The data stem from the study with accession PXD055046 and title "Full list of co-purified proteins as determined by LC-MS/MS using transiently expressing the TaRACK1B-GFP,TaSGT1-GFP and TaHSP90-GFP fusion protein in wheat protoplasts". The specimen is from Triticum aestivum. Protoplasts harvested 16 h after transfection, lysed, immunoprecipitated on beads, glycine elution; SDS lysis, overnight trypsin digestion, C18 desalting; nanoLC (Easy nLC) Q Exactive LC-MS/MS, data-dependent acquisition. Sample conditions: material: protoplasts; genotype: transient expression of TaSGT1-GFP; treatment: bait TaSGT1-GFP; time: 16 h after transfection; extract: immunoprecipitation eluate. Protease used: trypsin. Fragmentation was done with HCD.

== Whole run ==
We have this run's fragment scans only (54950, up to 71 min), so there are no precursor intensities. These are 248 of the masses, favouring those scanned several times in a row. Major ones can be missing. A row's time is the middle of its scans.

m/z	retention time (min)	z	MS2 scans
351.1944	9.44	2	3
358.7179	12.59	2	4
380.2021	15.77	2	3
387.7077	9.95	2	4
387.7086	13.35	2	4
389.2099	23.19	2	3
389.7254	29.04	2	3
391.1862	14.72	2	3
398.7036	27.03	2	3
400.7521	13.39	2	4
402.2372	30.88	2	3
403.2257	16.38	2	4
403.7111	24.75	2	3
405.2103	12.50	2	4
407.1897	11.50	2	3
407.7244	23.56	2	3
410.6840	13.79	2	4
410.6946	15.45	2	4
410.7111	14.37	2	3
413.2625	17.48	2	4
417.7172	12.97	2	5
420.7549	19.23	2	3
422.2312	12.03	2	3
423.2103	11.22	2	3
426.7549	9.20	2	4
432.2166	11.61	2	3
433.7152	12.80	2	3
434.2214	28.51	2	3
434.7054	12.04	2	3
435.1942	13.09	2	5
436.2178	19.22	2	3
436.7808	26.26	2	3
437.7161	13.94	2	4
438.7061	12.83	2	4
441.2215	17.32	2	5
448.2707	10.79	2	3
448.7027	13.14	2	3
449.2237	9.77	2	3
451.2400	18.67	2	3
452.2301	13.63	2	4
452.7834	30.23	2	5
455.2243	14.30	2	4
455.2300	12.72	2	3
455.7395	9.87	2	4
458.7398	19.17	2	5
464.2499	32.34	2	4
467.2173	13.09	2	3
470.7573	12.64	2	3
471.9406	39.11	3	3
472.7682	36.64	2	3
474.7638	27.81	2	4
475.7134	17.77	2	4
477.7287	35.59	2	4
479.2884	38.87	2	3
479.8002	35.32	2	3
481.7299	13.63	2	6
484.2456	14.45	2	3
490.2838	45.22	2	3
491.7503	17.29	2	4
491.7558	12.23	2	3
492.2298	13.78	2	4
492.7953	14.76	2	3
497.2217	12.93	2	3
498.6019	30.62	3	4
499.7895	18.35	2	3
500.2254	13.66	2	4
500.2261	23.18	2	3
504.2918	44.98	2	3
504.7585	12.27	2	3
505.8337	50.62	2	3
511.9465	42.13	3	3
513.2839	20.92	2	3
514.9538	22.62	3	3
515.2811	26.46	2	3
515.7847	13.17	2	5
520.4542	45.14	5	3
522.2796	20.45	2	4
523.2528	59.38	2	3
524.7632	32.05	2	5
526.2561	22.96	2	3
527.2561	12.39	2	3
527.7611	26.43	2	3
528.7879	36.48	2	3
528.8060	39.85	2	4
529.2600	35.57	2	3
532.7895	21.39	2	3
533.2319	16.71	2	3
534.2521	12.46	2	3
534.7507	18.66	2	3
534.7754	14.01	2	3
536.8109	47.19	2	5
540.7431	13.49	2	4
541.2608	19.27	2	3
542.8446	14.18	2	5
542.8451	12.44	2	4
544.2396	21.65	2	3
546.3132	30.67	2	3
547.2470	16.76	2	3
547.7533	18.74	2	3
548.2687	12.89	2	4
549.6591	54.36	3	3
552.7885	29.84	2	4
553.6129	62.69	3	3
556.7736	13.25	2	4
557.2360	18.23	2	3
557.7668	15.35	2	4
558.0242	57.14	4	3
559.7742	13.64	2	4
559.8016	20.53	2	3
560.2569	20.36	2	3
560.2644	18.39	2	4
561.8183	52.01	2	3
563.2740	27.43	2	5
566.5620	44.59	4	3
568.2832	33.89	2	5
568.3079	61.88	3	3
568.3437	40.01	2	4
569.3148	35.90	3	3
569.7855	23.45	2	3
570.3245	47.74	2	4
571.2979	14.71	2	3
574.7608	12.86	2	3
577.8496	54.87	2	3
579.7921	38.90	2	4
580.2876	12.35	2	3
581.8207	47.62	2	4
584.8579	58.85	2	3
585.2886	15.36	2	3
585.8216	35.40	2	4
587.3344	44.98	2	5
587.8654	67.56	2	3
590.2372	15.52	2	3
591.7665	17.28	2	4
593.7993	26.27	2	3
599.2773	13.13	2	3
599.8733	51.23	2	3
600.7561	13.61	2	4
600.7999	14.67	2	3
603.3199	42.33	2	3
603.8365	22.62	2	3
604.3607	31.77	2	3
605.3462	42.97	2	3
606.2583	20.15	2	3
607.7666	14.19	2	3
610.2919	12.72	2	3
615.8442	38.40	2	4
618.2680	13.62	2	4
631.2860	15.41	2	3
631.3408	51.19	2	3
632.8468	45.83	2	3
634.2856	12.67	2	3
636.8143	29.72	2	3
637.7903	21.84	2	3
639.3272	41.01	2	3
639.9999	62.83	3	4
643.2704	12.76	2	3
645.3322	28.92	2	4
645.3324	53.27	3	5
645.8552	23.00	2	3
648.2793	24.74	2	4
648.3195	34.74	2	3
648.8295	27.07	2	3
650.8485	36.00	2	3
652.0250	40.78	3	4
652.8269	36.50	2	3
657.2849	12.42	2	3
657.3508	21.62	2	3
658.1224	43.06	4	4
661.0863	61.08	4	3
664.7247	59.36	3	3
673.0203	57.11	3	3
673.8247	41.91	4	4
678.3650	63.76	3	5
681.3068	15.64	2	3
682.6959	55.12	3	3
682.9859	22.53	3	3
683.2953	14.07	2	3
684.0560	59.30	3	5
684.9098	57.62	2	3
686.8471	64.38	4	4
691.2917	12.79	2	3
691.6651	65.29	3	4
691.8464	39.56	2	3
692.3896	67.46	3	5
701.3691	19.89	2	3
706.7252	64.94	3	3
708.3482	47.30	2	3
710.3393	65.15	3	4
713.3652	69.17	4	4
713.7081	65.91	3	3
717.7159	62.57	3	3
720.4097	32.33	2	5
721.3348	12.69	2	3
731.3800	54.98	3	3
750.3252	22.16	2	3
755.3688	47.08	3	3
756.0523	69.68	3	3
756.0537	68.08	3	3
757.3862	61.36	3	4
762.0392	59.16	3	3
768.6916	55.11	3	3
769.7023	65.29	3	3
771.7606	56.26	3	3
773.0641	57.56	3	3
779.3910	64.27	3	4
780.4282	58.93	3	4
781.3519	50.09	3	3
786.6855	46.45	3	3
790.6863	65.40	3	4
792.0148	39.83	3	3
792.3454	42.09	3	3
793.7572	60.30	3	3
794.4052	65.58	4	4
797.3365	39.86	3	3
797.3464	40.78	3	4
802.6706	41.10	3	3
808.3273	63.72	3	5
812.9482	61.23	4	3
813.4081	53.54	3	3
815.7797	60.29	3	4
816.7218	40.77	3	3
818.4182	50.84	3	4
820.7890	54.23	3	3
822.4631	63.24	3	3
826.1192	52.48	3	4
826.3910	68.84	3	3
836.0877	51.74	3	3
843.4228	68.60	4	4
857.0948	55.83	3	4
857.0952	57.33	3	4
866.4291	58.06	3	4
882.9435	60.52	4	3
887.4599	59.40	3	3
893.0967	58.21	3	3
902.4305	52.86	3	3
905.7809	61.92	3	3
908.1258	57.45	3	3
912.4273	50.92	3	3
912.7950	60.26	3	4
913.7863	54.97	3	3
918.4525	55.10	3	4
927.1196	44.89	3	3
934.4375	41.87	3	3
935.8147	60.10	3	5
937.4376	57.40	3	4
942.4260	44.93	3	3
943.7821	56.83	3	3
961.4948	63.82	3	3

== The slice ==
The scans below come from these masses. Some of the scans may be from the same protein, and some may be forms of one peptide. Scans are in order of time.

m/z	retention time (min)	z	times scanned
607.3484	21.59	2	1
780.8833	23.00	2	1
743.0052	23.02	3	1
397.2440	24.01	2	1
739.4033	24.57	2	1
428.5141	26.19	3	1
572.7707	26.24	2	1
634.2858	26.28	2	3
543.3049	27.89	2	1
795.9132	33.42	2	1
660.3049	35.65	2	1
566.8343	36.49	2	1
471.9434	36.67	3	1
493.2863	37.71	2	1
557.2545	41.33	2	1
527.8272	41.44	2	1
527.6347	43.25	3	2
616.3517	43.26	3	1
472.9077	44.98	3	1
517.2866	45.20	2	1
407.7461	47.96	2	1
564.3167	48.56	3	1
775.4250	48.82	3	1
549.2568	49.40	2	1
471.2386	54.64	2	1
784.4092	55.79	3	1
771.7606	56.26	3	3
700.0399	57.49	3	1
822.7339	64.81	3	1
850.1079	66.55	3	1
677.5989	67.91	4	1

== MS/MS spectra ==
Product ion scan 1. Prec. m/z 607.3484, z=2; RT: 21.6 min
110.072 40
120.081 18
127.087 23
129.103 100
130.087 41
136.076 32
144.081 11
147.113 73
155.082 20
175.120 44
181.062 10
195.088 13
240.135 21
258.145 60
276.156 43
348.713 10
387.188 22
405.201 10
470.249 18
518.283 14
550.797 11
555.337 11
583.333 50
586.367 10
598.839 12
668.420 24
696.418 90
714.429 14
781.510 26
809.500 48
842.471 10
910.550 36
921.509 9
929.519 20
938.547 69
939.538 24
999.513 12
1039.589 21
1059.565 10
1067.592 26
Rank 1: RQNALLLEEK [99%]
Protein: Clathrin light chain (A0A140IJX4)
Interpreted peaks:
* 129.103 = y_1-H2O
* 130.087 = y_1-NH3
* 147.113 = y_1
* 258.145 = y_2-H2O
* 276.156 = y_2
* 348.713 = b_6(2+)
* 387.188 = y_3-H2O
* 405.201 = y_3
* 470.249 = b_4
* 518.283 = y_4
* 555.337 = a_5
* 583.333 = b_5
* 598.839 = p-NH3(2+)
* 668.420 = a_6
* 696.418 = b_6
* 781.510 = a_7
* 809.500 = b_7
* 910.550 = a_8
* 921.509 = b_8-NH3
* 938.547 = b_8
* 1039.589 = y_9-H2O
* 1067.592 = b_9

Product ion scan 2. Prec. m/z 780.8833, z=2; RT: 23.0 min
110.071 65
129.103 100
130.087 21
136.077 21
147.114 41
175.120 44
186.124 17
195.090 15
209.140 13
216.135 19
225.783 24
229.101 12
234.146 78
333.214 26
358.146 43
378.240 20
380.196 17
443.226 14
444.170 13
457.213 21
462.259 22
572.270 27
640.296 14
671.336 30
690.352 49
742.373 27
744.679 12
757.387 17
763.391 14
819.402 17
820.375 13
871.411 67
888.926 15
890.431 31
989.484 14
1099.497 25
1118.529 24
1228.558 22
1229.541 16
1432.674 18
Rank 1: KGDAAEVAEPMEVSK [99%]
Protein: ERBB-3 BINDING PROTEIN 1 (LOC123181724, A0A3B5ZWI7)
Interpreted peaks:
* 129.103 = y_1-H2O
* 130.087 = y_1-NH3
* 147.114 = y_1
* 186.124 = b_2
* 216.135 = y_2-H2O
* 229.101 = int. PM
* 234.146 = y_2
* 333.214 = y_3
* 358.146 = int. EPM
* 443.226 = b_5
* 457.213 = int. PMEV
* 462.259 = y_4
* 572.270 = b_6
* 671.336 = b_7
* 690.352 = y_6
* 742.373 = b_8
* 819.402 = y_7
* 871.411 = b_9
* 890.431 = y_8
* 989.484 = y_9
* 1099.497 = b_11
* 1118.529 = y_10
* 1228.558 = b_12
* 1432.674 = y_14

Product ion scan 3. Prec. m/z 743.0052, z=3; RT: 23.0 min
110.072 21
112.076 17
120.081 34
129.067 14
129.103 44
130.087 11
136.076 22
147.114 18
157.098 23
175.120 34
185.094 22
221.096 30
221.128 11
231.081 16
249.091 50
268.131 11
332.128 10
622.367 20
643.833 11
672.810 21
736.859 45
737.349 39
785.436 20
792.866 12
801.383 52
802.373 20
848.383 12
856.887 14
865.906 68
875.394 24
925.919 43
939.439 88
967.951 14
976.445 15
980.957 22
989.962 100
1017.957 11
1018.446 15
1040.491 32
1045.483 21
Rank 1: M[Oxidation]TTFEEGERESEYGYVRK [99%]
Protein: V-type proton ATPase catalytic subunit A (Q1W681)
Interpreted peaks:
* 120.081 = imm F
* 129.103 = y_1-H2O
* 130.087 = y_1-NH3
* 136.076 = imm Y
* 147.114 = y_1
* 185.094 = b_2-CH4SO
* 221.096 = a_2
* 231.081 = b_2-H2O
* 249.091 = b_2
* 332.128 = b_3-H2O
* 622.367 = y_5
* 643.833 = y_10(2+)
* 736.859 = y_12(2+)
* 785.436 = y_6
* 792.866 = y_13-NH3(2+)
* 801.383 = y_13(2+)
* 856.887 = y_14-H2O(2+)
* 865.906 = y_14(2+)
* 939.439 = y_15(2+)
* 980.957 = y_16-H2O(2+)
* 989.962 = y_16(2+)
* 1040.491 = y_17(2+)

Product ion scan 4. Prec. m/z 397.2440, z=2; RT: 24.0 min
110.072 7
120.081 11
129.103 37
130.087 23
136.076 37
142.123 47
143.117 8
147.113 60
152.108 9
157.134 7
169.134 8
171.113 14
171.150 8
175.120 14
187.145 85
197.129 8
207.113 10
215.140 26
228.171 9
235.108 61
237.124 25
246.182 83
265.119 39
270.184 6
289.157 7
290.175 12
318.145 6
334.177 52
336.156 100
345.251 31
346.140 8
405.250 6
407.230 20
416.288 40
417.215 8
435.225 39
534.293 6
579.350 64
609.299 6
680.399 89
Rank 1: ITYAVVK [99%]
Protein: V-type proton ATPase catalytic subunit A (Q1W681)
Interpreted peaks:
* 129.103 = y_1-H2O
* 130.087 = y_1-NH3
* 136.076 = imm Y
* 143.117 = int. AV-CO
* 147.113 = y_1
* 171.113 = int. AV
* 187.145 = a_2
* 197.129 = b_2-H2O
* 207.113 = int. YA-CO
* 215.140 = b_2
* 228.171 = y_2-H2O
* 235.108 = int. YA
* 237.124 = int. TY-CO
* 246.182 = y_2
* 265.119 = int. TY
* 270.184 = int. AVV
* 318.145 = int. TYA-H2O
* 334.177 = int. YAV
* 336.156 = int. TYA
* 345.251 = y_3
* 416.288 = y_4
* 435.225 = int. TYAV
* 579.350 = y_5
* 680.399 = y_6

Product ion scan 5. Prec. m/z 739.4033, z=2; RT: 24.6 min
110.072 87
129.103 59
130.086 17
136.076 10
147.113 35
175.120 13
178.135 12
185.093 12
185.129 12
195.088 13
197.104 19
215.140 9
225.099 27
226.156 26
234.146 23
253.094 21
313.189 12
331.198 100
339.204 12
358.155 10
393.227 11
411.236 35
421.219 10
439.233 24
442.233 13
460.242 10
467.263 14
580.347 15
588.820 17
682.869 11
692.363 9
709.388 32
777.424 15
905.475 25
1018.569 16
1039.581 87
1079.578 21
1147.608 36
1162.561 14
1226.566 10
Rank 1: ITSHPLQQLEPSK [99%]
Protein: ERBB-3 BINDING PROTEIN 1 (LOC123181724, A0A3B5ZWI7)
Interpreted peaks:
* 110.072 = imm H
* 129.103 = y_1-H2O
* 130.086 = y_1-NH3
* 147.113 = y_1
* 185.093 = int. PS
* 197.104 = int. SH-CO
* 215.140 = b_2
* 225.099 = int. SH
* 234.146 = y_2
* 313.189 = y_3-H2O
* 331.198 = y_3
* 339.204 = int. PLQ
* 411.236 = a_4
* 421.219 = b_4-H2O
* 439.233 = b_4
* 442.233 = y_4-H2O
* 460.242 = y_4
* 467.263 = int. PLQQ
* 580.347 = int. PLQQL
* 588.820 = y_10(2+)
* 682.869 = y_12(2+)
* 709.388 = int. PLQQLE
* 777.424 = b_7
* 905.475 = b_8
* 1018.569 = b_9
* 1039.581 = y_9
* 1147.608 = b_10

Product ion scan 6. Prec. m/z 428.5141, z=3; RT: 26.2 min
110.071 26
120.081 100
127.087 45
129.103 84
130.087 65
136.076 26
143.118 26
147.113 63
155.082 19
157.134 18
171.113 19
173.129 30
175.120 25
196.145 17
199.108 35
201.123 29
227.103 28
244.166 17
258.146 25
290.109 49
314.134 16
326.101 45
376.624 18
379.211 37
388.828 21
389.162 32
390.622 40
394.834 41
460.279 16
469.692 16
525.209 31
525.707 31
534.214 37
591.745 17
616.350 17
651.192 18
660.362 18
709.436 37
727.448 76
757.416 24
Rank 1: TPEVDDEALEK with a calcium ion in place of two protons (+37.947 Da) (unlocalised) [90%]
Protein: Beta-lactoglobulin (LGB, P02754, Bos taurus), a common contaminant
Interpreted peaks:
* 129.103 = y_1-H2O
* 130.087 = y_1-NH3
* 147.113 = y_1
* 171.113 = a_2
* 199.108 = b_2
* 258.146 = y_2-H2O
* 314.134 = y_5(2+)
* 394.834 = y_10(3+)
* 460.279 = y_4
* 469.692 = y_8-H2O(2+)
* 534.214 = y_9-H2O(2+)
* 591.745 = y_10(2+)

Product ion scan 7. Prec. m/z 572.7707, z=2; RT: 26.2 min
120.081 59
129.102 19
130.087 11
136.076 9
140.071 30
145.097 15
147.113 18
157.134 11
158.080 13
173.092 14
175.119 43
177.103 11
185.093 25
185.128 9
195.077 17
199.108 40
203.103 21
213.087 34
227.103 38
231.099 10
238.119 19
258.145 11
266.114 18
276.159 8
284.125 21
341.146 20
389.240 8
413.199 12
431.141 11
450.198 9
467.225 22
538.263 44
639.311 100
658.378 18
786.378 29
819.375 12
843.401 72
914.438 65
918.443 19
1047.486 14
Rank 1: PEVDDEALEK [99%]
Protein: Beta-lactoglobulin (LGB, P02754, Bos taurus), a common contaminant
Interpreted peaks:
* 129.102 = y_1-H2O
* 130.087 = y_1-NH3
* 147.113 = y_1
* 199.108 = a_2
* 227.103 = b_2
* 258.145 = y_2-H2O
* 276.159 = y_2
* 389.240 = y_3
* 819.375 = y_7
* 918.443 = y_8
* 1047.486 = y_9

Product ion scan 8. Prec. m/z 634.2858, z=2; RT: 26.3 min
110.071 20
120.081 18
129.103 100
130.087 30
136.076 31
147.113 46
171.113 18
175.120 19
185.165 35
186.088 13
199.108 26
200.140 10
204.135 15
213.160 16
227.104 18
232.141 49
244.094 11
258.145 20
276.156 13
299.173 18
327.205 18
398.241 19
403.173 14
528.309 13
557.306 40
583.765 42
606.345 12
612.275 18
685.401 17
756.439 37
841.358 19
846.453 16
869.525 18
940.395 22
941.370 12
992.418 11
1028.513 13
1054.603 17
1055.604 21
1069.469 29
Relative to scan 6, this peptide measures about 15.96 Da lighter. Shared peaks include scan 6's b_2 and y_1. Shifted by that mass, divided by the ion's charge: scan 6's y_10(2+) to 583.765.
Rank 1: TPEVDDEALEK and a sodium ion in place of a proton (+21.982 Da), position not fixed by the fragments [90%]
Protein: Beta-lactoglobulin (LGB, P02754, Bos taurus), a common contaminant
Interpreted peaks:
* 129.103 = y_1-H2O
* 130.087 = y_1-NH3
* 147.113 = y_1
* 171.113 = a_2
* 199.108 = b_2
* 258.145 = y_2-H2O
* 276.156 = y_2
* 583.765 = y_10(2+)
* 841.358 = y_7
* 992.418 = b_9
* 1069.469 = y_9

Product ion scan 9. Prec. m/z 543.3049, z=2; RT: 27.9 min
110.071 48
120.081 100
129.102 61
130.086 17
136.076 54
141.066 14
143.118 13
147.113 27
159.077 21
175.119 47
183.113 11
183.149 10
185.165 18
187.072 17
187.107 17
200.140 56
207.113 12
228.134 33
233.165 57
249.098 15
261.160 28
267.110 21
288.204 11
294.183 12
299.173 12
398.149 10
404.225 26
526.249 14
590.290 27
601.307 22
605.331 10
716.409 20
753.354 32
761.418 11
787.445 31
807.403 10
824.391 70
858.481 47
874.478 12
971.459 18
Rank 1: NLAASVQNIR [85%]
Protein: 4-coumarate--CoA ligase (CAMPLR22A2D_LOCUS5818, A0A7H4LRE4)
Interpreted peaks:
* 175.119 = y_1
* 200.140 = a_2
* 228.134 = b_2
* 288.204 = y_2
* 299.173 = b_3
* 716.409 = y_6
* 787.445 = y_7
* 858.481 = y_8
Likely also present: IFAYADTQR (2+), giving b_2 261.160, y_3 404.225, y_5 590.290, y_6 753.354, y_7 824.391, y_8 971.459

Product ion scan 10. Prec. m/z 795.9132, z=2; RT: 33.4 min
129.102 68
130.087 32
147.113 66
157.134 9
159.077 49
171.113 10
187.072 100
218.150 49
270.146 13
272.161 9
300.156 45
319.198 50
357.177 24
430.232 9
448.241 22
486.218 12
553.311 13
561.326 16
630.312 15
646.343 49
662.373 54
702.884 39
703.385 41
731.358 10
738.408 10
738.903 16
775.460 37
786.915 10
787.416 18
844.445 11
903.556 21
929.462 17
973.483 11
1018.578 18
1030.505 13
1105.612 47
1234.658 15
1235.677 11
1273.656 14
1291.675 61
Rank 1: DALGESDKITLETAK [99%]
Protein: V-type proton ATPase catalytic subunit A (Q1W681)
Interpreted peaks:
* 129.102 = y_1-H2O
* 130.087 = y_1-NH3
* 147.113 = y_1
* 159.077 = a_2
* 171.113 = int. LG
* 187.072 = b_2
* 218.150 = y_2
* 272.161 = a_3
* 300.156 = b_3
* 319.198 = y_3
* 357.177 = b_4
* 430.232 = y_4-H2O
* 448.241 = y_4
* 486.218 = b_5
* 553.311 = y_10(2+)
* 561.326 = y_5
* 646.343 = y_12(2+)
* 662.373 = y_6
* 702.884 = y_13(2+)
* 703.385 = y_13(2+)+i
* 738.408 = y_14(2+)
* 738.903 = y_14(2+)+i
* 775.460 = y_7
* 786.915 = p-H2O(2+)
* 787.416 = p-H2O(2+)+i
* 903.556 = y_8
* 929.462 = b_9
* 1018.578 = y_9
* 1030.505 = b_10
* 1105.612 = y_10
* 1234.658 = y_11
* 1273.656 = y_12-H2O
* 1291.675 = y_12

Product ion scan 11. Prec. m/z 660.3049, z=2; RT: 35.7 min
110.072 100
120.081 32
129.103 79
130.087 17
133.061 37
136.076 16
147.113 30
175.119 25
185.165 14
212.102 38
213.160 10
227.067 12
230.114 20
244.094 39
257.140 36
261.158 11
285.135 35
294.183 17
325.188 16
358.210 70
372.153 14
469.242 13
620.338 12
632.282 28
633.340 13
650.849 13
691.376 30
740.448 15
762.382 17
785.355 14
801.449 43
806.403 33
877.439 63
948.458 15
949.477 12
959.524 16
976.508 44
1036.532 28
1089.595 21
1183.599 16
Rank 1: DQQWEFQPNK [99%]
Protein: V-type proton ATPase catalytic subunit A (Q1W681)
Interpreted peaks:
* 120.081 = imm F
* 129.103 = y_1-H2O
* 130.087 = y_1-NH3
* 147.113 = y_1
* 227.067 = b_2-NH3
* 244.094 = b_2
* 261.158 = y_2
* 358.210 = y_3
* 372.153 = b_3
* 469.242 = y_4-NH3
* 633.340 = y_5
* 762.382 = y_6
* 948.458 = y_7
Likely also present: QTIVADASSALSR (2+), giving y_1 175.119, b_2 230.114, y_6 620.338, y_7 691.376, y_8 806.403, y_9 877.439, y_10 976.508, y_11 1089.595

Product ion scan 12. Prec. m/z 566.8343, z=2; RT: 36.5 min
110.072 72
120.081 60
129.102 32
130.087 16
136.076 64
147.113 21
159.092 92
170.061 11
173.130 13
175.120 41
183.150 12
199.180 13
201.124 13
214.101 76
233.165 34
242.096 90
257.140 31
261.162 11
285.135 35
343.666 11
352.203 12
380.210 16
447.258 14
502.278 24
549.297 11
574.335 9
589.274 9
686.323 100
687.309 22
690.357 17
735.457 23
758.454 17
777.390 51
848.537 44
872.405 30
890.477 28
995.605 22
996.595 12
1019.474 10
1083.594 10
Rank 1: HFLAVPVPPR [90%]
Protein: Small ribosomal subunit protein uS17c (LOC123042981, A0A3B6CHH4)
Interpreted peaks:
* 110.072 = imm H
* 120.081 = imm F
* 175.120 = y_1
* 257.140 = a_2
* 285.135 = b_2
* 352.203 = y_3-NH3
* 380.210 = b_3-H2O
* 735.457 = y_7
* 848.537 = y_8
* 995.605 = y_9

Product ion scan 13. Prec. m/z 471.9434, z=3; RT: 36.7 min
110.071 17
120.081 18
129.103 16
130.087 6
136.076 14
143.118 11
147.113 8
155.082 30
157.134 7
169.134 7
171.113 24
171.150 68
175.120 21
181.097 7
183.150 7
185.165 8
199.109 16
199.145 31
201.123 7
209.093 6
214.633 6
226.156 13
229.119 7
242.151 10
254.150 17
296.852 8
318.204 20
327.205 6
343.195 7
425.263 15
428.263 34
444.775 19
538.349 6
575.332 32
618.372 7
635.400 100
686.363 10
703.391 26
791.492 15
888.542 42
Rank 1: VVEPTPGVPLHLR [99%]
Protein: Metallo-beta-lactamase domain-containing protein (CFC21_063756, A0A9R1H003)
Interpreted peaks:
* 110.071 = imm H
* 155.082 = int. PG
* 171.113 = int. PT-CO
* 171.150 = a_2
* 175.120 = y_1
* 181.097 = int. PT-H2O
* 199.109 = int. PT
* 199.145 = b_2
* 201.123 = int. VE-CO
* 229.119 = int. VE
* 254.150 = int. PGV
* 318.204 = y_5(2+)
* 425.263 = y_3
* 444.775 = y_8(2+)
* 538.349 = y_4
* 618.372 = y_5-NH3
* 635.400 = y_5
* 791.492 = y_7
* 888.542 = y_8

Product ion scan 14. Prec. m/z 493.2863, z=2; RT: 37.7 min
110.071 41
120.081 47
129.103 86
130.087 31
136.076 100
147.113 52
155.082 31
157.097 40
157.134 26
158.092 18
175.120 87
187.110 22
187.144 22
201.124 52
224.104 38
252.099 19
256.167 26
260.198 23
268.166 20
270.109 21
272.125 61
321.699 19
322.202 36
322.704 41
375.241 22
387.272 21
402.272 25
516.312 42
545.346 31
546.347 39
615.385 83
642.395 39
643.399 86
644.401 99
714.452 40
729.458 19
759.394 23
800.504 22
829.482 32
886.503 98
Rank 1: VGDVVELVR [99%]
Protein: Small ribosomal subunit protein uS17c (LOC123042981, A0A3B6CHH4)
Interpreted peaks:
* 129.103 = a_2
* 157.097 = b_2
* 158.092 = y_1-NH3
* 175.120 = y_1
* 272.125 = b_3
* 387.272 = y_3
* 516.312 = y_4
* 615.385 = y_5
* 714.452 = y_6
* 829.482 = y_7
* 886.503 = y_8

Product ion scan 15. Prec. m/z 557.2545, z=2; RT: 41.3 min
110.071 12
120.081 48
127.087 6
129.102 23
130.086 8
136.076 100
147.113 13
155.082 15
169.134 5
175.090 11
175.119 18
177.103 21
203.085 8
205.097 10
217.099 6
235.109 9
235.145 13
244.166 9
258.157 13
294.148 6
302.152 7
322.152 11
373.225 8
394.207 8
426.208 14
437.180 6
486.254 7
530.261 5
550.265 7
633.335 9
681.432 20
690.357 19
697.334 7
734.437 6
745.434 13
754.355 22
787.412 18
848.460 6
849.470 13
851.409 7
Rank 1: FDPGFIDM[Oxidation]R [99%]
Protein: V-type proton ATPase catalytic subunit A (Q1W681)
Interpreted peaks:
* 120.081 = imm F
* 175.119 = y_1
* 235.109 = a_2
* 258.157 = y_2-CH4SO
* 302.152 = int. PGF
* 322.152 = y_2
* 394.207 = y_7-CH4SO(2+)
* 426.208 = y_7(2+)
* 437.180 = y_3
* 530.261 = int. PGFID
* 550.265 = y_4
* 633.335 = y_5-CH4SO
* 690.357 = y_6-CH4SO
* 697.334 = y_5
* 754.355 = y_6
* 787.412 = y_7-CH4SO
* 851.409 = y_7

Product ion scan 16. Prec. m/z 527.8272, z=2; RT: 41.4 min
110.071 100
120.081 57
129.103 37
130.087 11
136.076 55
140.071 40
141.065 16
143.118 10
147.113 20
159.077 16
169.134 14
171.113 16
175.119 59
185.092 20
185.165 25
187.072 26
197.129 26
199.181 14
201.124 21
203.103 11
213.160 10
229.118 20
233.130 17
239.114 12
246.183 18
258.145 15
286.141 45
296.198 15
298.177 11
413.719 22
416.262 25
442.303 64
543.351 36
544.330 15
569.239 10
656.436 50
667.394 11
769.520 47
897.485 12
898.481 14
Rank 1: ADVLITPVVK [99%]
Protein: Metallo-beta-lactamase domain-containing protein (CFC21_063756, A0A9R1H003)
Interpreted peaks:
* 129.103 = y_1-H2O
* 130.087 = y_1-NH3
* 147.113 = y_1
* 159.077 = a_2
* 187.072 = b_2
* 246.183 = y_2
* 258.145 = a_3
* 286.141 = b_3
* 296.198 = int. PVV
* 298.177 = int. TPV
* 442.303 = y_4
* 543.351 = y_5
* 656.436 = y_6
* 769.520 = y_7

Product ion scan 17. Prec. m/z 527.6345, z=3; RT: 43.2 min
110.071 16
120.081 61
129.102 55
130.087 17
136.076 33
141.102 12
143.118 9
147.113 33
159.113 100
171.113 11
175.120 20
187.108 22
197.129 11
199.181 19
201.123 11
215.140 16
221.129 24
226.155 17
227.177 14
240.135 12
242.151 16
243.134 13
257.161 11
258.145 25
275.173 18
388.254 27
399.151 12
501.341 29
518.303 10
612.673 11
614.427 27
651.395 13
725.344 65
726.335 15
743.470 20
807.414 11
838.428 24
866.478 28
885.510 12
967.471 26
Rank 1: KPTPEGDLEILLQK [99%]
Protein: Beta-lactoglobulin (LGB, P02754, Bos taurus), a common contaminant
Interpreted peaks:
* 129.102 = y_1-H2O
* 130.087 = y_1-NH3
* 147.113 = y_1
* 226.155 = b_2
* 257.161 = y_2-H2O
* 258.145 = y_2-NH3
* 275.173 = y_2
* 388.254 = y_3
* 399.151 = int. PEGD
* 501.341 = y_4
* 614.427 = y_5
* 725.344 = b_7
* 743.470 = y_6
* 838.428 = b_8
* 967.471 = b_9

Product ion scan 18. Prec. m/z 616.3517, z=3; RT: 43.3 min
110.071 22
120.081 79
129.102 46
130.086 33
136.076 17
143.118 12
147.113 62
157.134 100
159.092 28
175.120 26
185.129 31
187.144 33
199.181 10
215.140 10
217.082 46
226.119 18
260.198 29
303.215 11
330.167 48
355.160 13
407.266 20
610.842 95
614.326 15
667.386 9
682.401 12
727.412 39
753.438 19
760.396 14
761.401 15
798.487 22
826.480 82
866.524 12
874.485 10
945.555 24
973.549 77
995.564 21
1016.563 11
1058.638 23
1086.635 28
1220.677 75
Rank 1: AISELIPQEIAHIEKR [99%]
Protein: Clathrin light chain (A0A140IJX4)
Interpreted peaks:
* 110.071 = imm H
* 157.134 = a_2
* 175.120 = y_1
* 185.129 = b_2
* 303.215 = y_2
* 330.167 = int. ISE
* 355.160 = int. PQE
* 610.842 = y_10(2+)
* 667.386 = y_11(2+)
* 682.401 = y_5
* 753.438 = y_6
* 866.524 = y_7
* 995.564 = y_8
* 1220.677 = y_10

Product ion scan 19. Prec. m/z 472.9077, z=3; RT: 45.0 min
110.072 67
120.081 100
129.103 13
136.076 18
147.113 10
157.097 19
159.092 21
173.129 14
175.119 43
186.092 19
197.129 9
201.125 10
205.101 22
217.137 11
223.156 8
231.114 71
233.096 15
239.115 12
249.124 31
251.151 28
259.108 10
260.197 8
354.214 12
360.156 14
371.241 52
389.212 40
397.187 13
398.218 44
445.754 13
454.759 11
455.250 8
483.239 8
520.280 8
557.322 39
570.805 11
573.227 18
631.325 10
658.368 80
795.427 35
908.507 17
Rank 1: EFTMLHTWPVR [99%]
Protein: V-type proton ATPase catalytic subunit A (Q1W681)
Interpreted peaks:
* 110.072 = imm H
* 120.081 = imm F
* 159.092 = imm W
* 175.119 = y_1
* 197.129 = int. PV
* 205.101 = int. TM-CO
* 223.156 = int. LH-CO
* 233.096 = int. TM
* 239.115 = int. HT
* 249.124 = a_2
* 251.151 = int. LH
* 259.108 = b_2-H2O
* 354.214 = y_3-NH3
* 360.156 = b_3-H2O
* 371.241 = y_3
* 389.212 = y_6-H2O(2+)
* 398.218 = y_6(2+)
* 445.754 = y_7-H2O(2+)
* 454.759 = y_7(2+)
* 483.239 = int. TMLH
* 520.280 = y_8(2+)
* 557.322 = y_4
* 570.805 = y_9(2+)
* 658.368 = y_5
* 795.427 = y_6
* 908.507 = y_7

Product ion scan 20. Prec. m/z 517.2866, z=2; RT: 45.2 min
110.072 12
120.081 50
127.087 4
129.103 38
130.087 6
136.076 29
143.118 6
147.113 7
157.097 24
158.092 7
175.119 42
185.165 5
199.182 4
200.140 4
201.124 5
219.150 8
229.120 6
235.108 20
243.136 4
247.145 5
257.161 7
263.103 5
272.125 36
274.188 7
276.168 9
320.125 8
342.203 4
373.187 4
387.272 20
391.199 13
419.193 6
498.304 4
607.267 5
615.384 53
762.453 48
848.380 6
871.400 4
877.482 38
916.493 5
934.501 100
Rank 1: VGDFVELVR [99%]
Protein: a variant or close relative of Small ribosomal subunit protein uS17c (LOC123042981, A0A3B6CHH4)
Interpreted peaks:
* 120.081 = imm F
* 129.103 = a_2
* 157.097 = b_2
* 158.092 = y_1-NH3
* 175.119 = y_1
* 201.124 = int. VE-CO
* 219.150 = int. FV-CO
* 229.120 = int. VE
* 235.108 = int. DF-CO
* 243.136 = int. EL
* 247.145 = int. FV
* 257.161 = y_2-NH3
* 263.103 = int. DF
* 272.125 = b_3
* 274.188 = y_2
* 320.125 = int. GDF
* 342.203 = int. VEL
* 387.272 = y_3
* 391.199 = a_4
* 419.193 = b_4
* 498.304 = y_4-H2O
* 615.384 = y_5
* 762.453 = y_6
* 877.482 = y_7
* 916.493 = y_8-H2O
* 934.501 = y_8

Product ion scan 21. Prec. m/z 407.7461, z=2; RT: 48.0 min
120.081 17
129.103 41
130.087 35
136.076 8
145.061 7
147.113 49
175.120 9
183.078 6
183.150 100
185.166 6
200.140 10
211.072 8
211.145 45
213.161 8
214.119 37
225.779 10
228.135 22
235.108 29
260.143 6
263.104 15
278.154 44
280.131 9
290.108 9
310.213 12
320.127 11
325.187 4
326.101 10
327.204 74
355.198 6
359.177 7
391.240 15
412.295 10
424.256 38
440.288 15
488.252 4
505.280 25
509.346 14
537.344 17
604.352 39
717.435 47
Rank 1: PLVNLMK [99%]
Protein: AAA+ ATPase domain-containing protein (CFC21_098793, A0A9R1M8P3)
Interpreted peaks:
* 129.103 = y_1-H2O
* 130.087 = y_1-NH3
* 147.113 = y_1
* 183.150 = a_2
* 185.166 = int. LV-CO
* 200.140 = int. NL-CO
* 211.145 = b_2
* 213.161 = int. LV
* 214.119 = int. VN
* 228.135 = int. NL
* 260.143 = y_2-H2O
* 278.154 = y_2
* 310.213 = b_3
* 327.204 = int. LVN
* 359.177 = int. NLM
* 391.240 = y_3
* 424.256 = b_4
* 440.288 = int. LVNL
* 488.252 = y_4-NH3
* 505.280 = y_4
* 509.346 = a_5
* 537.344 = b_5
* 604.352 = y_5
* 717.435 = y_6

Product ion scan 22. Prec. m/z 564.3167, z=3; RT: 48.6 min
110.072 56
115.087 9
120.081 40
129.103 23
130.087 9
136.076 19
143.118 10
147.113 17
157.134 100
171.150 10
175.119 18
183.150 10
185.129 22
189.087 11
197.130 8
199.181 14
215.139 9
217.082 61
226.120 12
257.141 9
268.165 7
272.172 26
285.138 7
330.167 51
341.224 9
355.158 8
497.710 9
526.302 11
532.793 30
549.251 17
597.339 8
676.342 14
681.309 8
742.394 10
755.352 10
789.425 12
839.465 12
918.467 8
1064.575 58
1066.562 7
Compared with scan 18, this peptide measures about 156.11 Da lighter. Shared peaks include that scan's b_2. Moved by the same mass: that scan's y_2 to 147.113 (y_1 here), y_5 to 526.302 (y_4 here), y_6 to 597.339 (y_5 here), y_8 to 839.465 (y_7 here), y_10 to 1064.575 (y_9 here).
Rank 1: AISELIPQEIAHIEK [90%]
Protein: Clathrin light chain (A0A140IJX4)
Interpreted peaks:
* 110.072 = imm H
* 129.103 = y_1-H2O
* 130.087 = y_1-NH3
* 147.113 = y_1
* 157.134 = a_2
* 185.129 = b_2
* 189.087 = int. SE-CO
* 217.082 = int. SE
* 226.120 = int. PQ
* 330.167 = int. ISE
* 526.302 = y_4
* 532.793 = y_9(2+)
* 597.339 = y_5
* 676.342 = int. PQEIAH
* 839.465 = y_7
* 1064.575 = y_9

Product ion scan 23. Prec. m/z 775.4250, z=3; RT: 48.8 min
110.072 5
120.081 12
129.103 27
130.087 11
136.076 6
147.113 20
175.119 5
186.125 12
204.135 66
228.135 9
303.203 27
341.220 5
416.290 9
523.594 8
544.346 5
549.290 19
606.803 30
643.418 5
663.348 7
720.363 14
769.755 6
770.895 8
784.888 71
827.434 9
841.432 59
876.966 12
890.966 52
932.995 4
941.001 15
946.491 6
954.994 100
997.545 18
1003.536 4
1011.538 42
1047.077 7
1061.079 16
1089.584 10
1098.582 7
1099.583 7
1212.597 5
Rank 1: AREVLQREDDLNEIVQLVGK [99%]
Protein: V-type proton ATPase catalytic subunit A (Q1W681)
Interpreted peaks:
* 129.103 = y_1-H2O
* 130.087 = y_1-NH3
* 147.113 = y_1
* 186.125 = y_2-H2O
* 204.135 = y_2
* 228.135 = int. LN
* 303.203 = y_3
* 341.220 = int. VLQ
* 416.290 = y_4
* 544.346 = y_5
* 549.290 = b_9(2+)
* 606.803 = b_10(2+)
* 643.418 = y_6
* 663.348 = b_11(2+)
* 720.363 = b_12(2+)
* 769.755 = p-NH3(3+)
* 784.888 = b_13(2+)
* 841.432 = b_14(2+)
* 890.966 = b_15(2+)
* 954.994 = b_16(2+)
* 1011.538 = b_17(2+)
* 1061.079 = b_18(2+)
* 1089.584 = b_19(2+)
* 1212.597 = b_10

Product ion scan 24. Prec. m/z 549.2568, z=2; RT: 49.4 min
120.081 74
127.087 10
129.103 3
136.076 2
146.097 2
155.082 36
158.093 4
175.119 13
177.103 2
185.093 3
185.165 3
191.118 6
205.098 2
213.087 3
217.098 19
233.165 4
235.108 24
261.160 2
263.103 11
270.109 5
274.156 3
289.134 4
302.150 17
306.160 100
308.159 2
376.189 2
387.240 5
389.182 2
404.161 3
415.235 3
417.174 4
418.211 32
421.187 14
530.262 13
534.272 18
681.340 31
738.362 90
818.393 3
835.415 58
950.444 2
Compared with scan 15, this peptide measures about 16.00 Da lighter. Recurring here: scan 15's y_1. Shifted by that mass: scan 15's y_2 to 306.160, y_3 to 421.187, y_4 to 534.272, y_5 to 681.340, y_6 to 738.362.
Rank 1: FDPGFIDMR [99%]
Protein: V-type proton ATPase catalytic subunit A (Q1W681)
Interpreted peaks:
* 120.081 = imm F
* 127.087 = int. PG-CO
* 155.082 = int. PG
* 158.093 = y_1-NH3
* 175.119 = y_1
* 177.103 = int. GF-CO
* 185.093 = int. DP-CO
* 205.098 = int. GF
* 213.087 = int. DP
* 233.165 = int. FI-CO
* 235.108 = a_2
* 261.160 = int. FI
* 263.103 = b_2
* 270.109 = int. DPG
* 289.134 = y_2-NH3
* 302.150 = int. PGF
* 306.160 = y_2
* 376.189 = int. FID
* 389.182 = a_4
* 404.161 = y_3-NH3
* 415.235 = int. PGFI
* 417.174 = b_4
* 418.211 = y_7(2+)
* 421.187 = y_3
* 530.262 = int. PGFID
* 534.272 = y_4
* 681.340 = y_5
* 738.362 = y_6
* 818.393 = y_7-NH3
* 835.415 = y_7
* 950.444 = y_8

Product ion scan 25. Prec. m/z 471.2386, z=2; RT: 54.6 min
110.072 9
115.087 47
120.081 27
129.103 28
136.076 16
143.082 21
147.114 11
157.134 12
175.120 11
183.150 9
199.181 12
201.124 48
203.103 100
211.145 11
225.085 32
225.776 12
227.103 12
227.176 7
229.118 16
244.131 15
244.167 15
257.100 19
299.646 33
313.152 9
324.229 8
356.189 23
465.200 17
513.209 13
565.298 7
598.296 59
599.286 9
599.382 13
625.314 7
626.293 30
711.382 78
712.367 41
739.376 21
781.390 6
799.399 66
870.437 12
Rank 1: not identified

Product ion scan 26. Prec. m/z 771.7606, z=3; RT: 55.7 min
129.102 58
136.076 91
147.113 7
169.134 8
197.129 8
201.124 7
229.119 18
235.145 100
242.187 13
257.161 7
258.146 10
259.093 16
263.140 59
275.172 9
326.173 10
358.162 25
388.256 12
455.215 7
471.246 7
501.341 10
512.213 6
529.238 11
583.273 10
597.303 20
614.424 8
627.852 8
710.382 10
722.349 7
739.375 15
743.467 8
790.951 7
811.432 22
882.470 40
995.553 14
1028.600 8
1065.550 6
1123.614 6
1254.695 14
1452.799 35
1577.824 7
Compared with scan 17, this peptide measures about 732.38 Da heavier. The peaks in common include that scan's y_1, y_2, y_3, y_4, y_5 and y_6.
Rank 1: VYVEELKPTPEGDLEILLQK [99%]
Protein: Beta-lactoglobulin (LGB, P02754, Bos taurus), a common contaminant
Interpreted peaks:
* 129.102 = y_1-H2O
* 136.076 = imm Y
* 147.113 = y_1
* 201.124 = int. VE-CO
* 229.119 = int. VE
* 235.145 = a_2
* 242.187 = int. LK
* 257.161 = y_2-H2O
* 258.146 = y_2-NH3
* 259.093 = int. EE
* 263.140 = b_2
* 275.172 = y_2
* 358.162 = int. VEE
* 388.256 = y_3
* 471.246 = int. VEEL
* 501.341 = y_4
* 614.424 = y_5
* 627.852 = y_11(2+)
* 743.467 = y_6
* 790.951 = y_14(2+)
* 1028.600 = y_9
* 1254.695 = y_11
* 1452.799 = y_13

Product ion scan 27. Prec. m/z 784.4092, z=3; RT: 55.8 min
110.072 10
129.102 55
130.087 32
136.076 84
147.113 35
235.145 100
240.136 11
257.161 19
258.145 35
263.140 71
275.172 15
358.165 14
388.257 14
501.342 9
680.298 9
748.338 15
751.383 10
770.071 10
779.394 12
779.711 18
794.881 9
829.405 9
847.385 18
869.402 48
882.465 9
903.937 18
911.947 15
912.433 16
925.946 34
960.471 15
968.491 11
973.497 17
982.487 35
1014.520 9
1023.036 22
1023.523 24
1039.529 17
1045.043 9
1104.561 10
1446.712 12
Rank 1: VYVEELKPTPEGDLEILLQK with a potassium ion in place of a proton (+37.956 Da); the site is not settled [40%]
Protein: Beta-lactoglobulin (LGB, P02754, Bos taurus), a common contaminant, if the peptide is right
Interpreted peaks:
* 129.102 = y_1-H2O
* 130.087 = y_1-NH3
* 136.076 = imm Y
* 147.113 = y_1
* 235.145 = a_2
* 257.161 = y_2-H2O
* 258.145 = y_2-NH3
* 263.140 = b_2
* 275.172 = y_2
* 388.257 = y_3
* 501.342 = y_4
* 748.338 = b_13(2+)
* 751.383 = y_19(3+)
* 869.402 = b_15(2+)
* 925.946 = b_16(2+)
* 982.487 = b_17(2+)
* 1045.043 = y_18(2+)

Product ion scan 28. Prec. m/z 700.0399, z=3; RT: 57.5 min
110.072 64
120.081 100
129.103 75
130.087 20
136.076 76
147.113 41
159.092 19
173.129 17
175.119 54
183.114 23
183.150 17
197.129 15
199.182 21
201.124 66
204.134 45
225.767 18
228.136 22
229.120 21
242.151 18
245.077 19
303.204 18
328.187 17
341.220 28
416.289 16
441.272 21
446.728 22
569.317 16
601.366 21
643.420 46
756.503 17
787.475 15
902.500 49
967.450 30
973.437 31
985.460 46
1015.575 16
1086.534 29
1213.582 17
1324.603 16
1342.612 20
Relative to scan 23, this peptide measures about 226.16 Da lighter. Shared peaks include scan 23's y_1, y_2, y_3, y_4 and y_6.
Rank 1: EVLQREDDLN[Deamidated]EIVQLVGK [95%]
Protein: V-type proton ATPase catalytic subunit A (Q1W681)
Interpreted peaks:
* 129.103 = y_1-H2O
* 130.087 = y_1-NH3
* 147.113 = y_1
* 201.124 = a_2
* 204.134 = y_2
* 229.120 = b_2
* 303.204 = y_3
* 341.220 = int. VLQ
* 416.289 = y_4
* 643.420 = y_6
* 756.503 = y_7
* 967.450 = b_8-H2O
* 985.460 = b_8
* 1213.582 = b_10
* 1324.603 = b_11-H2O
* 1342.612 = b_11

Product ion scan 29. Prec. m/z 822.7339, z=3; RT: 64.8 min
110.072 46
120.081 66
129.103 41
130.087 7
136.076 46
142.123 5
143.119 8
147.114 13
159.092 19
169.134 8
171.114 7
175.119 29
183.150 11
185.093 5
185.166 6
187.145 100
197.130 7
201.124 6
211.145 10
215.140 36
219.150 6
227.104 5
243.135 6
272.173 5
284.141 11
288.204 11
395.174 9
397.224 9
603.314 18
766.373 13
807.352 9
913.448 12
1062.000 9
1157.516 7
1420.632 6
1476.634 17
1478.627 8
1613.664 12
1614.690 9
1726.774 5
Rank 1: TIEPWLLHGFDEDFYGEELR [90%]
Protein: riboflavin kinase (LOC123044925, A0A3B5XXQ3)
Interpreted peaks:
* 110.072 = imm H
* 120.081 = imm F
* 136.076 = imm Y
* 159.092 = imm W
* 175.119 = y_1
* 187.145 = a_2
* 197.130 = b_2-H2O
* 215.140 = b_2
* 227.104 = int. EP
* 243.135 = int. IE
* 284.141 = int. PW
* 288.204 = y_2
* 397.224 = int. PWL
* 603.314 = y_5
* 766.373 = y_6
* 807.352 = y_13(2+)
* 913.448 = y_7
* 1062.000 = y_17(2+)
* 1157.516 = y_9
* 1476.634 = y_12
* 1726.774 = y_14

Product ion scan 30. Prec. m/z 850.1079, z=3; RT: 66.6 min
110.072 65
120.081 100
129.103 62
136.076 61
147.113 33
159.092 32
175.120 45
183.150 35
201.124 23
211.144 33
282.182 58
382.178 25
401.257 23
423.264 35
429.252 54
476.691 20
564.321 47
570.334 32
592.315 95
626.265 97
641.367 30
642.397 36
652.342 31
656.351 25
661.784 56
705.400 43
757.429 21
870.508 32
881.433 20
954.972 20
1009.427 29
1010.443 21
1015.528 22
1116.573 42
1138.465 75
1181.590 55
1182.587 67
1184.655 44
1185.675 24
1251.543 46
Rank 1: RTDEFSSADEIINSLLDLRPEK [90%]
Protein: riboflavin kinase (LOC123044925, A0A3B5XXQ3)
Interpreted peaks:
* 120.081 = imm F
* 129.103 = y_1-H2O
* 147.113 = y_1
* 642.397 = y_5
* 757.429 = y_6
* 870.508 = y_7
* 1009.427 = b_9
* 1015.528 = y_18-NH3(2+)
* 1138.465 = b_10
* 1184.655 = y_10
* 1251.543 = b_11

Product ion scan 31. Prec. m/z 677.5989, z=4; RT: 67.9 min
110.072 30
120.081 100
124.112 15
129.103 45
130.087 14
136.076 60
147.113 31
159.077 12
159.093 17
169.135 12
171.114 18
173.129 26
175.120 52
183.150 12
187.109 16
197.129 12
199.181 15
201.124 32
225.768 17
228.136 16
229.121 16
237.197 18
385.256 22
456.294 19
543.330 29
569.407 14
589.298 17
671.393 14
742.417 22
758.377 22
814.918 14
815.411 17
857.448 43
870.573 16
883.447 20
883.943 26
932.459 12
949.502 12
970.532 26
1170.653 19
Rank 1: VAGTWYSLAMAASDISLLDAQSAPLR [90%]
Protein: Beta-lactoglobulin (LGB, P02754, Bos taurus), a common contaminant
Interpreted peaks:
* 136.076 = imm Y
* 159.093 = imm W
* 171.114 = b_2
* 175.120 = y_1
* 228.136 = b_3
* 385.256 = y_3
* 456.294 = y_4
* 543.330 = y_5
* 671.393 = y_6
* 742.417 = y_7
* 857.448 = y_8
* 970.532 = y_9
* 1170.653 = y_11

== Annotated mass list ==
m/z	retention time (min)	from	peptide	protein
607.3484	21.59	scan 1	RQNALLLEEK	Clathrin light chain (A0A140IJX4)
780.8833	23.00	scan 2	KGDAAEVAEPMEVSK	ERBB-3 BINDING PROTEIN 1 (A0A3B5ZWI7)
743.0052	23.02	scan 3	M[Oxidation]TTFEEGERESEYGYVRK	V-type proton ATPase catalytic subunit A (Q1W681)
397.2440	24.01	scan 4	ITYAVVK	V-type proton ATPase catalytic subunit A (Q1W681)
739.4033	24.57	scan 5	ITSHPLQQLEPSK	ERBB-3 BINDING PROTEIN 1 (A0A3B5ZWI7)
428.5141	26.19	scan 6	TPEVDDEALEK with a calcium ion in place of two protons (+37.947 Da); the site is not settled	LGB of Bos taurus, a contaminant
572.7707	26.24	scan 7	PEVDDEALEK	LGB of Bos taurus, a contaminant
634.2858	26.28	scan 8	TPEVDDEALEK + a sodium ion in place of a proton (+21.982 Da) (site open)	LGB of Bos taurus, a contaminant
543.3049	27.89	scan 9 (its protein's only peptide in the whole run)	NLAASVQNIR	4-coumarate--CoA ligase (A0A7H4LRE4) (rests on one peptide)
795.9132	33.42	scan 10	DALGESDKITLETAK	V-type proton ATPase catalytic subunit A (Q1W681)
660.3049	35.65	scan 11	DQQWEFQPNK	V-type proton ATPase catalytic subunit A (Q1W681)
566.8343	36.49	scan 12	HFLAVPVPPR	Small ribosomal subunit protein uS17c (A0A3B6CHH4)
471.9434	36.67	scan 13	VVEPTPGVPLHLR	Metallo-beta-lactamase domain-containing protein (A0A9R1H003)
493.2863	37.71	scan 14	VGDVVELVR	Small ribosomal subunit protein uS17c (A0A3B6CHH4)
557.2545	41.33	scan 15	FDPGFIDM[Oxidation]R	V-type proton ATPase catalytic subunit A (Q1W681)
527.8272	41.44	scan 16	ADVLITPVVK	Metallo-beta-lactamase domain-containing protein (A0A9R1H003)
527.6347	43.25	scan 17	KPTPEGDLEILLQK	LGB of Bos taurus, a contaminant
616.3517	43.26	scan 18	AISELIPQEIAHIEKR	Clathrin light chain (A0A140IJX4)
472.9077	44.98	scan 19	EFTMLHTWPVR	V-type proton ATPase catalytic subunit A (Q1W681)
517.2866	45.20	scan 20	VGDFVELVR	a variant or close relative of Small ribosomal subunit protein uS17c (A0A3B6CHH4)
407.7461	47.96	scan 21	PLVNLMK	AAA+ ATPase domain-containing protein (A0A9R1M8P3)
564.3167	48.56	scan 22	AISELIPQEIAHIEK	Clathrin light chain (A0A140IJX4)
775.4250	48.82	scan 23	AREVLQREDDLNEIVQLVGK	V-type proton ATPase catalytic subunit A (Q1W681)
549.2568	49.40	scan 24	FDPGFIDMR	V-type proton ATPase catalytic subunit A (Q1W681)
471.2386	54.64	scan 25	unknown	-
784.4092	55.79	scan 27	VYVEELKPTPEGDLEILLQK, carrying a potassium ion in place of a proton (+37.956 Da) at an undetermined site (only a guess)	LGB of Bos taurus, a contaminant, if the peptide is right
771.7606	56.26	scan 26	VYVEELKPTPEGDLEILLQK	LGB of Bos taurus, a contaminant
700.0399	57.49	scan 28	EVLQREDDLN[Deamidated]EIVQLVGK	V-type proton ATPase catalytic subunit A (Q1W681)
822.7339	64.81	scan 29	TIEPWLLHGFDEDFYGEELR	riboflavin kinase (A0A3B5XXQ3)
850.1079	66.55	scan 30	RTDEFSSADEIINSLLDLRPEK	riboflavin kinase (A0A3B5XXQ3)
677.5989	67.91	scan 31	VAGTWYSLAMAASDISLLDAQSAPLR	LGB of Bos taurus, a contaminant

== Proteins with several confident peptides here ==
- Scans 1, 18 and 22: 3 peptides of Clathrin light chain (A0A140IJX4). These scans cover residues 111-120 and 182-197 of its 311 residues.
- Scans 2 and 5: 2 peptides of ERBB-3 BINDING PROTEIN 1 (LOC123181724, A0A3B5ZWI7). These scans cover residues 331-343 and 374-388 of its 394 residues.
- Scans 3, 4, 10, 11, 15, 19, 23, 24 and 28: 8 peptides of V-type proton ATPase catalytic subunit A (Q1W681). These scans cover residues 7-24, 131-140, 202-212, 469-477, 480-514 and 567-573 of its 621 residues.
- Scans 6, 7, 8, 17, 26 and 31: 5 peptides of Beta-lactoglobulin (LGB, P02754, Bos taurus), a common contaminant. These scans cover residues 31-76 and 141-151 of its 178 residues. Scan 27 may belong here too.
- Scans 12, 14 and 20: 3 peptides of Small ribosomal subunit protein uS17c (LOC123042981, A0A3B6CHH4) or of its close relatives.
- Scans 13 and 16: 2 peptides of Metallo-beta-lactamase domain-containing protein (CFC21_063756, A0A9R1H003). These scans cover residues 237-246 and 314-326 of its 346 residues.
- Scans 29 and 30: 2 peptides of riboflavin kinase (LOC123044925, A0A3B5XXQ3). These scans cover residues 199-220 and 310-329 of its 397 residues.